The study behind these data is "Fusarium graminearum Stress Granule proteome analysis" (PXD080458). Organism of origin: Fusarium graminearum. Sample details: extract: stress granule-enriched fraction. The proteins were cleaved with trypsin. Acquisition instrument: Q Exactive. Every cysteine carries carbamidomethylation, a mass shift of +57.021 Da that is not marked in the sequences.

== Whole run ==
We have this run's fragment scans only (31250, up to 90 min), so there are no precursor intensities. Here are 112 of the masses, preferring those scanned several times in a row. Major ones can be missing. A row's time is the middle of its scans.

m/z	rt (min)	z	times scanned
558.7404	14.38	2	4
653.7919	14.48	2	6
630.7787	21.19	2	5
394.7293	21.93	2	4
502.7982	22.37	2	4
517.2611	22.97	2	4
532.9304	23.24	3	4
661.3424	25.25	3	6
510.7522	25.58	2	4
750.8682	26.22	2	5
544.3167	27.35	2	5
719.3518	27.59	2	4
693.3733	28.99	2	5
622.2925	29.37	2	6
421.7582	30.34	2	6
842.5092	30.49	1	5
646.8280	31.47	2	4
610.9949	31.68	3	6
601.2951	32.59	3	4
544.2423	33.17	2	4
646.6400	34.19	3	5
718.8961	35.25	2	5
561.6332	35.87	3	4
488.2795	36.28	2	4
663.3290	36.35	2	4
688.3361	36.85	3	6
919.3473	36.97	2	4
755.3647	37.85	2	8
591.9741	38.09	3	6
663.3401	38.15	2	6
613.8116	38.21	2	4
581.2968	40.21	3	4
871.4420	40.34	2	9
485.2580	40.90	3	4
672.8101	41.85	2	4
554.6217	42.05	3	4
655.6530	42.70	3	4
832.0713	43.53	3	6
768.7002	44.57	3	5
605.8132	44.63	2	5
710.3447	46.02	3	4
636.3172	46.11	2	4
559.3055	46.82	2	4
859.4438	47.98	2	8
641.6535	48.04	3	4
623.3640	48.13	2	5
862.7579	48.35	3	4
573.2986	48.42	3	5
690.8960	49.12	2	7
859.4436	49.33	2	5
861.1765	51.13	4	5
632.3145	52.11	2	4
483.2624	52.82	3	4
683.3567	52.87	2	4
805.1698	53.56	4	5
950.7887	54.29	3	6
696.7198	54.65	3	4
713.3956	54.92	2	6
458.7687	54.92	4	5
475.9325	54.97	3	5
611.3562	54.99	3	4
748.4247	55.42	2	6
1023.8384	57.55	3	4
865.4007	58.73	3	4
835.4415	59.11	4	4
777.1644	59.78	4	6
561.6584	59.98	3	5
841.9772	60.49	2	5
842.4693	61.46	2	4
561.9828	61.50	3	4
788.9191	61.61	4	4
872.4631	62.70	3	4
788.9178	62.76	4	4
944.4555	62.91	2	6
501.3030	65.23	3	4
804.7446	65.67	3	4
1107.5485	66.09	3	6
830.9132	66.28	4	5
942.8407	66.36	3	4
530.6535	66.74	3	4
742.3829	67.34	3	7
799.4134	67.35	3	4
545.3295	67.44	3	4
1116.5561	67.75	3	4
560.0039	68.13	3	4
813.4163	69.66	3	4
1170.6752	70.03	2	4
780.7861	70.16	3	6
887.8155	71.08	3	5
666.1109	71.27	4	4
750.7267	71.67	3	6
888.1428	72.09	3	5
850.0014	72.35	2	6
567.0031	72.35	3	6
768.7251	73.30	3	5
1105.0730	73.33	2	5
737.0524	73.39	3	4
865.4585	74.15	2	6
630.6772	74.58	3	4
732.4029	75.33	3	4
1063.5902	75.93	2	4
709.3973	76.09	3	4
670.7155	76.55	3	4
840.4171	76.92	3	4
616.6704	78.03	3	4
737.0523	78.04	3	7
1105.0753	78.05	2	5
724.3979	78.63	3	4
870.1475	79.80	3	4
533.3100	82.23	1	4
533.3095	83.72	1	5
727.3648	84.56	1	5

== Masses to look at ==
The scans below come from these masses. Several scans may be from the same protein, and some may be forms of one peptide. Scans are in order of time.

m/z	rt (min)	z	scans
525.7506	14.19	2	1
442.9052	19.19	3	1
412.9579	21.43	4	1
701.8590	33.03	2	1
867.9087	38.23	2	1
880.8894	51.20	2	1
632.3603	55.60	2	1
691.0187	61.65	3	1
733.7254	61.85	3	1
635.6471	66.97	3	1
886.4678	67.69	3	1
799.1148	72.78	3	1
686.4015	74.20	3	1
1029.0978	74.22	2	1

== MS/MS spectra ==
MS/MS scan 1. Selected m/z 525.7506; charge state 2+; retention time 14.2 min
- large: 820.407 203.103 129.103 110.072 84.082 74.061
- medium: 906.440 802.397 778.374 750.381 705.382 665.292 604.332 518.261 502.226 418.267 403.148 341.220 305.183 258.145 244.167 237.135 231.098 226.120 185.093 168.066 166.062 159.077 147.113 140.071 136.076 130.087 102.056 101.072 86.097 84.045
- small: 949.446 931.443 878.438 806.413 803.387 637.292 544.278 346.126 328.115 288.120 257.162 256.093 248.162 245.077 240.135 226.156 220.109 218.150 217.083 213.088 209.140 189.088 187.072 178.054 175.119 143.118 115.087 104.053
Interpreted peaks: 147.113 y1 +K; 248.162 y2 +T; 305.183 y3 +G; 418.267 y4 +I; 604.332 y6 +GE; 705.382 y7 +T; 820.407 y8 +D; 949.446 y9 +E; 231.098 b2 +TE; 346.126 b3 +D; 129.103 y1-H2O; 130.087 y1-NH3; 802.397 y8-H2O; 803.387 y8-NH3; 931.443 y9-H2O; 213.088 b2-H2O; 328.115 b3-H2O; 74.061 a1; 203.103 a2; 159.077 internal-TG; 187.072 internal-GE; 189.088 internal-DT-CO; 217.083 internal-DT; 245.077 internal-ED; 288.120 internal-TGE; 403.148 internal-EDTG; 84.045 E-H2O immonium; 84.082 K-NH3 immonium; 86.097 L/I immonium; 102.056 E immonium
Top hit: TEDTGEIGTK
Match confidence: 0.99
Protein: Adenylosuccinate synthetase (FUG_LOCUS336997, A0A4U9F034, Gibberella zeae)

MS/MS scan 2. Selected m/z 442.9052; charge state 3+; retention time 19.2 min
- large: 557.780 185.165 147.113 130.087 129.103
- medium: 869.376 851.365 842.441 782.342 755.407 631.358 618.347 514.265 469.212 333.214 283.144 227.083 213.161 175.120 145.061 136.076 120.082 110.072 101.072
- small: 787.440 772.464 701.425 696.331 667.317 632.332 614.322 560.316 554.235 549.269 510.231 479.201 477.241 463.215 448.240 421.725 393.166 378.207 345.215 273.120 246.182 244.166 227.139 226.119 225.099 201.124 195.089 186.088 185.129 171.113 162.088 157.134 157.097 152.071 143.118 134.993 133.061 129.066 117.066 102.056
Interpreted peaks: 147.113 y1 +K; 246.182 y2 +V; 333.214 y3 +S; 448.240 y4 +D; 618.347 y6 +GI; 755.407 y7 +H; 378.207 y7 2+; 842.441 y8 +S; 421.725 y8 2+; 514.265 y10 2+ +GQ; 557.780 y11 2+ +S; 614.322 y12 2+ +I; 213.161 b2 +VI; 129.103 y1-H2O; 130.087 y1-NH3; 477.241 y9-NH3 2+; 549.269 y11-NH3 2+; 185.165 a2; 117.066 internal-SG-CO; 143.118 internal-GI-CO; 145.061 internal-SG; 171.113 internal-GI; 186.088 internal-GQ; 195.089 internal-HG; 201.124 internal-IS; 225.099 internal-SH; 273.120 internal-SGQ; 101.072 Q immonium; 110.072 H immonium
Top hit: VISGQSHGIDSVK
Match confidence: 0.99
Protein: Uncharacterized protein (FUG_LOCUS89433, A0A2H3HAK7, Gibberella zeae)

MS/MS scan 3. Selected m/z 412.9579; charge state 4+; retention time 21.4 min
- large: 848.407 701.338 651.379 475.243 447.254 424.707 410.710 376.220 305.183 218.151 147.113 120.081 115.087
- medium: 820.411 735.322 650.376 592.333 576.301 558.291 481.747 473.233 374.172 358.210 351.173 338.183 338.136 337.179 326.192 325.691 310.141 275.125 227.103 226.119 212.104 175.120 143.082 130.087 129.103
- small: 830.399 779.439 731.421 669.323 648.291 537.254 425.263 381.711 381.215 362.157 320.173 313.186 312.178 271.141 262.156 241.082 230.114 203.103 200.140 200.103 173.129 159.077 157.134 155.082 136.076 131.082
Interpreted peaks: none
Top hit: no reliable match

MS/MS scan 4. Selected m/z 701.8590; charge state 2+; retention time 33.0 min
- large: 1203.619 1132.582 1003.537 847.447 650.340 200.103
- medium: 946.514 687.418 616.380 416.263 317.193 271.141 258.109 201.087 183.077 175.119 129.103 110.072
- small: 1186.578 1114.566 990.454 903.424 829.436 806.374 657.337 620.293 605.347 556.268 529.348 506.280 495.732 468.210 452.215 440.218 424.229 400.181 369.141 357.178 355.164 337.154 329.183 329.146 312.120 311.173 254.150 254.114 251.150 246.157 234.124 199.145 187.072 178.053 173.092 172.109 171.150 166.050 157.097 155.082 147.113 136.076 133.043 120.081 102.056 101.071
Interpreted peaks: 147.113 y1 +K; 1003.537 y9; 1203.619 y11 +EA; 200.103 b2 +AQ; 329.146 b3 +E; 400.181 b4 +A; 129.103 y1-H2O; 657.337 y12-H2O 2+; 183.077 b2-NH3; 312.120 b3-NH3; 620.293 b12-NH3 2+; 172.109 a2; 101.071 Q immonium; 102.056 E immonium
Top hit: AQEAATSGNRRNK
Match confidence: 0.30
Lower-ranked matches: another sequence or form 0.70

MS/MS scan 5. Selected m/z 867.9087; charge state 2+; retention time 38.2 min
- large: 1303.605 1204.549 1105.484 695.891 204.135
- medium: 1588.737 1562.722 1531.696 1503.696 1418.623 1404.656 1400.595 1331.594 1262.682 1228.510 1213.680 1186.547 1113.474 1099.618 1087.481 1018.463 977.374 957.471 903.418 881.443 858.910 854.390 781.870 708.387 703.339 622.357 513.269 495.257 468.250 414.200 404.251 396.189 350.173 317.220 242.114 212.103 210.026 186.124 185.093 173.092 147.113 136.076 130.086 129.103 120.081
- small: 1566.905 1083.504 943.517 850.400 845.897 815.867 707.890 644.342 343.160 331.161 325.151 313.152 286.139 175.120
Interpreted peaks: none
Top hit: no peptide assigned

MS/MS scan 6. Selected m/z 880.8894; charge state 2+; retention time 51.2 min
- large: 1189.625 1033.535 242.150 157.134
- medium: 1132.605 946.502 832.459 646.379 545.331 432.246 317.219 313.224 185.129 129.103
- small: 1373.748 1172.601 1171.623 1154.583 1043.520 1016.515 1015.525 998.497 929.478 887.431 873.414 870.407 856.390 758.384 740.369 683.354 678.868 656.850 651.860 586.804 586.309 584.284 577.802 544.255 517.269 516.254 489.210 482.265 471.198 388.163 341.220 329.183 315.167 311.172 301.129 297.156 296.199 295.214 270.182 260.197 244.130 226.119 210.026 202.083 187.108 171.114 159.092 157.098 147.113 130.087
Interpreted peaks: none
Top hit: unidentified

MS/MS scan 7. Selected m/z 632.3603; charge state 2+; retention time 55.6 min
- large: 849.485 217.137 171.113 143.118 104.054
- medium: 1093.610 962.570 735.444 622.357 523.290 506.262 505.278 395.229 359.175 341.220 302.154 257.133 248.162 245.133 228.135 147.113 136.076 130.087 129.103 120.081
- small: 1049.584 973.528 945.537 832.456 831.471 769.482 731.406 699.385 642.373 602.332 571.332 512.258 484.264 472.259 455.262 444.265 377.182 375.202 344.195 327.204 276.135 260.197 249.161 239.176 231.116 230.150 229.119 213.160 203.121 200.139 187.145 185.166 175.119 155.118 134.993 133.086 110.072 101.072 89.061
Interpreted peaks: 147.113 y1 +K; 248.162 y2 +T; 395.229 y3 +F; 523.290 y4 +Q; 622.357 y5 +V; 735.444 y6 +L; 849.485 y7 +N; 962.570 y8 +L; 1093.610 y9 +M; 171.113 b2 +AV; 302.154 b3 +M; 129.103 y1-H2O; 130.087 y1-NH3; 230.150 y2-H2O; 505.278 y4-H2O; 506.262 y4-NH3; 831.471 y7-H2O; 832.456 y7-NH3; 945.537 y8-NH3; 512.258 b5-NH3; 143.118 a2; 185.166 internal-LV-CO; 200.139 internal-LN-CO; 203.121 internal-VM-CO; 213.160 internal-LV; 217.137 internal-ML-CO; 228.135 internal-LN; 231.116 internal-VM; 245.133 internal-ML; 276.135 internal-QF; 327.204 internal-NLV; 341.220 internal-LNL; 359.175 internal-MLN; 375.202 internal-VQF; 377.182 internal-QFT; 455.262 internal-NLVQ; 472.259 internal-MLNL; 101.072 Q immonium; 104.054 M immonium; 120.081 F immonium
Top hit: AVMLNLVQFTK
Match confidence: 0.99
Protein: Vacuolar protein sorting-associated protein 1 (FUG_LOCUS122203, A0A2H3HPU0, Gibberella zeae)

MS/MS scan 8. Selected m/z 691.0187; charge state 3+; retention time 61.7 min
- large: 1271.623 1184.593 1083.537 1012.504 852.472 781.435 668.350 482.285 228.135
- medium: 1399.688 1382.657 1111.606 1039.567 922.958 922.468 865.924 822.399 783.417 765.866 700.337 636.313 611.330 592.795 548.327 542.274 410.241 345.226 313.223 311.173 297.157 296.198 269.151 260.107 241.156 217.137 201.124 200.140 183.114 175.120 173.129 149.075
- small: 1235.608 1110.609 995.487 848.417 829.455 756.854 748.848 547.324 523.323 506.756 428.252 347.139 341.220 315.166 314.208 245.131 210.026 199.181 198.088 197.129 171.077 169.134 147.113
Interpreted peaks: 175.120 y1 +R; 345.226 y3 +GI; 482.285 y4 +H; 611.330 y5 +E; 668.350 y6 +G; 781.435 y7 +L; 852.472 y8 +A; 1012.504 y9 +C; 506.756 y9 2+; 1083.537 y10 +A; 542.274 y10 2+; 1184.593 y11 +T; 592.795 y11 2+; 1271.623 y12 +S; 636.313 y12 2+; 1399.688 y13 +Q; 700.337 y13 2+; 765.866 y14 2+ +M; 822.399 y15 2+ +L; 865.924 y16 2+ +S; 922.468 y17 2+ +L; 228.135 b3 +AGV; 341.220 b4 +L; 428.252 b5 +S; 995.487 y9-NH3; 1382.657 y13-NH3; 756.854 y14-H2O 2+; 410.241 b5-H2O; 523.323 b6-H2O; 783.417 b8-NH3; 200.140 a3; 313.223 a4; 173.129 internal-LS-CO; 183.114 internal-LS-H2O; 201.124 internal-LS; 217.137 internal-LM-CO; 245.131 internal-LM; 260.107 internal-MQ; 296.198 internal-LSL-H2O; 314.208 internal-LSL; 347.139 internal-MQS
Top hit: AGVLSLMQSTACALGEHGIR
Match confidence: 0.99
Protein: Uncharacterized protein (MDCFG202_LOCUS126863, A0A8H3JJ88, Gibberella zeae)

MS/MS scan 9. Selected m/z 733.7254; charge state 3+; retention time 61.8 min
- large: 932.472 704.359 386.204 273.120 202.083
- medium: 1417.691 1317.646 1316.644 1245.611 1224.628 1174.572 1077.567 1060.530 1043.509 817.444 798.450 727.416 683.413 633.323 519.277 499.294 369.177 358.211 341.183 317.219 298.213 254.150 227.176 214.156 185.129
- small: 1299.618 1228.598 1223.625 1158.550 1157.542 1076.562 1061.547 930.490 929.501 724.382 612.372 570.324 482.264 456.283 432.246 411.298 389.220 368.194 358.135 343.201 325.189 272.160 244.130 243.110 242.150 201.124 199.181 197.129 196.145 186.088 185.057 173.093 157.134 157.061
Interpreted peaks: 317.219 y3 +GLK; 432.246 y4 +D; 519.277 y5 +S; 633.323 y6 +N; 704.359 y7 +A; 817.444 y8 +L; 932.472 y9 +D; 1060.530 y10 +Q; 1174.572 y11 +N; 1245.611 y12 +A; 1316.644 y13 +A; 1417.691 y14 +T; 202.083 b2 +SN; 273.120 b3 +A; 386.204 b4 +I; 499.294 b5 +I; 612.372 b6 +L; 683.413 b7 +A; 1043.509 y10-NH3; 1157.542 y11-NH3; 1299.618 y13-NH3; 185.057 b2-NH3; 368.194 b4-H2O; 369.177 b4-NH3; 482.264 b5-NH3; 358.211 a4; 157.134 internal-AI-CO; 173.093 internal-TA; 185.129 internal-AI; 186.088 internal-NA; 199.181 internal-II-CO; 201.124 internal-VT; 227.176 internal-II; 243.110 internal-NQ; 244.130 internal-TAA; 254.150 internal-AVT-H2O; 272.160 internal-AVT; 298.213 internal-AII; 343.201 internal-AVTA; 358.135 internal-NQD; 411.298 internal-AIIL; 1158.550 y11-NH3 isotope; 1317.646 y13 isotope
Top hit: SNAIILAVTAANQDLANSDGLK
Match confidence: 0.99
Protein: Vacuolar protein sorting-associated protein 1 (FUG_LOCUS122203, A0A2H3HPU0, Gibberella zeae)

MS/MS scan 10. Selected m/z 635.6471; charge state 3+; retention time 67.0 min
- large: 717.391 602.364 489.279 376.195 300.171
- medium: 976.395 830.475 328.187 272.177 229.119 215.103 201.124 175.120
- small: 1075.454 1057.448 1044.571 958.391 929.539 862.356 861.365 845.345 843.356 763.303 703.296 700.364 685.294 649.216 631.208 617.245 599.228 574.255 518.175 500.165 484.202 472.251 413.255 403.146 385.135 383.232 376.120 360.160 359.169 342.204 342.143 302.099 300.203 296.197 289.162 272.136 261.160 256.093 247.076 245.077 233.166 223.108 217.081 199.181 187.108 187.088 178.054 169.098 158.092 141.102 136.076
Interpreted peaks: 175.120 y1 +R; 289.162 y2 +N; 376.195 y3 +S; 489.279 y4 +L; 602.364 y5 +I; 717.391 y6 +D; 830.475 y7 +I; 929.539 y8 +V; 1044.571 y9 +D; 215.103 b2 +VD; 328.187 b3 +L; 574.255 b5 +MD; 703.296 b6 +E; 861.365 b8 +GT; 976.395 b9 +D; 1075.454 b10 +V; 158.092 y1-NH3; 272.136 y2-NH3; 359.169 y3-NH3; 472.251 y4-NH3; 700.364 y6-NH3; 685.294 b6-H2O; 843.356 b8-H2O; 958.391 b9-H2O; 1057.448 b10-H2O; 187.108 a2; 201.124 internal-LS; 217.081 internal-TD; 229.119 internal-DL; 245.077 internal-DE; 247.076 internal-MD; 302.099 internal-DEG; 342.204 internal-IDI; 360.160 internal-DLM; 376.120 internal-MDE; 403.146 internal-DEGT
Top hit: VDLMDEGTDVIDILSNR
Match confidence: 0.99
Protein: Vacuolar protein sorting-associated protein 1 (FUG_LOCUS122203, A0A2H3HPU0, Gibberella zeae)

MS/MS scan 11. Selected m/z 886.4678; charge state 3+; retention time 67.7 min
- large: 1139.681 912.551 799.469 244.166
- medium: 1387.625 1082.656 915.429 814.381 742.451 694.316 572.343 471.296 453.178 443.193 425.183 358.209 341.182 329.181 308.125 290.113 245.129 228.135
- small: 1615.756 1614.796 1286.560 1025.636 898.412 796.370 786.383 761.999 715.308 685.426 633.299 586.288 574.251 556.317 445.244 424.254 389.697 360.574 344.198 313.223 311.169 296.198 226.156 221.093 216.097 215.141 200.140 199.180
Interpreted peaks: 244.166 y2 +PK; 358.209 y3 +N; 471.296 y4 +L; 572.343 y5 +T; 685.426 y6 +L; 742.451 y7 +G; 799.469 y8 +G; 912.551 y9 +I; 1025.636 y10 +I; 1082.656 y11 +G; 1139.681 y12 +G; 221.093 b2 +YG; 308.125 b3 +S; 715.308 b6 +YPF; 814.381 b7 +V; 915.429 b8 +T; 226.156 y2-H2O; 341.182 y3-NH3; 290.113 b3-H2O; 453.178 b4-H2O; 796.370 b7-H2O; 1286.560 b12-H2O; 1387.625 b13-H2O; 786.383 a7; 200.140 internal-LN-CO; 215.141 internal-TI; 216.097 internal-NT; 228.135 internal-LN; 245.129 internal-PF; 329.181 internal-TLN; 344.198 internal-PFV; 445.244 internal-PFVT
Top hit: YGSYPFVTSSNTTIGGIIGGLTLNPK
Match confidence: 0.99
Protein: Adenylosuccinate synthetase (FUG_LOCUS336997, A0A4U9F034, Gibberella zeae)

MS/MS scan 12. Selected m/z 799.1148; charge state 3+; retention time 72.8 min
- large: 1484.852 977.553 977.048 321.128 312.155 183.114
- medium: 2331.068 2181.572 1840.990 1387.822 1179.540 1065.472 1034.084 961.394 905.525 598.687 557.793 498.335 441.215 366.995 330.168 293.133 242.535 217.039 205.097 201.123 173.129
Interpreted peaks: 498.335 y4; 905.525 y7 +YML; 1387.822 y11; 1484.852 y12 +P; 977.048 y16 2+; 201.123 b2 +VT; 330.168 b3 +E; 183.114 b2-H2O; 312.155 b3-H2O; 173.129 a2; 977.553 y16 2+ isotope
Top hit: VTEIPFSHPQQLIYMLPLLR
Match confidence: 0.90
Protein: Mediator of RNA polymerase II transcription subunit 1 (FUG_LOCUS35151, A0A2H3FKG8, Gibberella zeae)

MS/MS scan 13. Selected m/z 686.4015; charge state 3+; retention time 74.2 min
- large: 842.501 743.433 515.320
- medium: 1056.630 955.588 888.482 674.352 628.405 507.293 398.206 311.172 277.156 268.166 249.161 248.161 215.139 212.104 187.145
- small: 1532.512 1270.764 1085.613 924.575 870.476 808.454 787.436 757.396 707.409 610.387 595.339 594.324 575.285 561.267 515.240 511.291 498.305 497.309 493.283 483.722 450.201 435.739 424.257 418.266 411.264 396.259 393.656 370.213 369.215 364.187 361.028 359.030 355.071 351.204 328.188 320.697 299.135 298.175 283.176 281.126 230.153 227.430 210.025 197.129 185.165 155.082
Interpreted peaks: 248.161 y2 +TK; 418.266 y4 +GL; 515.320 y5 +P; 628.405 y6 +L; 743.433 y7 +D; 842.501 y8 +V; 955.588 y9 +L; 1056.630 y10 +T; 1270.764 y12 +TL; 277.156 b2 +IY; 364.187 b3 +S; 575.285 b5 +PN; 674.352 b6 +V; 787.436 b7 +L; 888.482 b8 +T; 230.153 y2-H2O; 497.309 y5-H2O; 870.476 b8-H2O; 249.161 a2; 155.082 internal-PG; 187.145 internal-LT-CO; 197.129 internal-LT-H2O; 212.104 internal-PN; 215.139 internal-LT; 268.166 internal-LPG; 281.126 internal-SPN-H2O; 299.135 internal-SPN; 311.172 internal-PNV; 328.188 internal-LVD; 369.215 internal-PGLT; 398.206 internal-SPNV; 424.257 internal-PNVL
Top hit: IYSPNVLTLTLVDLPGLTK
Match confidence: 0.99
Protein: Vacuolar protein sorting-associated protein 1 (FUG_LOCUS122203, A0A2H3HPU0, Gibberella zeae)

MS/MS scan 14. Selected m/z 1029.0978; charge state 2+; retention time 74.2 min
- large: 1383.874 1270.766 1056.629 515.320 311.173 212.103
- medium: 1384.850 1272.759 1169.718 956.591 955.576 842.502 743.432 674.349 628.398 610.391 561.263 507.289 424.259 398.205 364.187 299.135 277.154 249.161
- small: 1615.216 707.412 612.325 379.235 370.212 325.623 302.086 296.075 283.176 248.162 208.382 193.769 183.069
Same neutral mass as scan 13, at another charge and at about the same time. Recurring here: that scan's y2, y5, y6, y7, y8, y9, y10 and y12.
Interpreted peaks: 248.162 y2 +TK; 515.320 y5 +PGL; 628.398 y6 +L; 743.432 y7 +D; 842.502 y8 +V; 955.576 y9 +L; 1056.629 y10 +T; 1169.718 y11 +L; 1270.766 y12 +T; 277.154 b2 +IY; 364.187 b3 +S; 674.349 b6 +PNV; 610.391 y6-H2O; 249.161 a2; 212.103 internal-PN; 299.135 internal-SPN; 311.173 internal-PNV; 398.205 internal-SPNV; 424.259 internal-PNVL
Top hit: IYSPNVLTLTLVDLPGLTK
Match confidence: 0.99
Protein: Vacuolar protein sorting-associated protein 1 (FUG_LOCUS122203, A0A2H3HPU0, Gibberella zeae)

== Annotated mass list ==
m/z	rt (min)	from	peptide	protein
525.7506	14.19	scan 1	TEDTGEIGTK	Adenylosuccinate synthetase (A0A4U9F034)
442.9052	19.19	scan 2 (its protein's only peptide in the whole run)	VISGQSHGIDSVK	Uncharacterized protein (A0A2H3HAK7) (rests on one peptide)
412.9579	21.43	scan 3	unassigned	-
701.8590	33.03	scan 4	AQEAATSGNRRNK (only a guess)	-
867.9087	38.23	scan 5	unassigned	-
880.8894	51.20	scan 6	unassigned	-
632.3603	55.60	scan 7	AVMLNLVQFTK	Vacuolar protein sorting-associated protein 1 (A0A2H3HPU0)
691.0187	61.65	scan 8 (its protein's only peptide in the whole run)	AGVLSLMQSTACALGEHGIR	Uncharacterized protein (A0A8H3JJ88) (rests on one peptide)
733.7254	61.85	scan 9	SNAIILAVTAANQDLANSDGLK	Vacuolar protein sorting-associated protein 1 (A0A2H3HPU0)
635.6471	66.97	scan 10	VDLMDEGTDVIDILSNR	Vacuolar protein sorting-associated protein 1 (A0A2H3HPU0)
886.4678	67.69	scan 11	YGSYPFVTSSNTTIGGIIGGLTLNPK	Adenylosuccinate synthetase (A0A4U9F034)
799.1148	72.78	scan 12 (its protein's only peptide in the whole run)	VTEIPFSHPQQLIYMLPLLR	Mediator of RNA polymerase II transcription subunit 1 (A0A2H3FKG8) (rests on one peptide)
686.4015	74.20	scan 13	IYSPNVLTLTLVDLPGLTK	Vacuolar protein sorting-associated protein 1 (A0A2H3HPU0)
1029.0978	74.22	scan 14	IYSPNVLTLTLVDLPGLTK	Vacuolar protein sorting-associated protein 1 (A0A2H3HPU0)

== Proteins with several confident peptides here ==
- Scans 1 and 11: 2 peptides of Adenylosuccinate synthetase (FUG_LOCUS336997, A0A4U9F034, Gibberella zeae). These scans cover residues 258-283 and 306-315 of its 451 residues.
- Scans 7, 9, 10, 13 and 14: 4 peptides of Vacuolar protein sorting-associated protein 1 (FUG_LOCUS122203, A0A2H3HPU0, Gibberella zeae). These scans cover residues 152-170, 195-216, 235-251 and 633-643 of its 695 residues.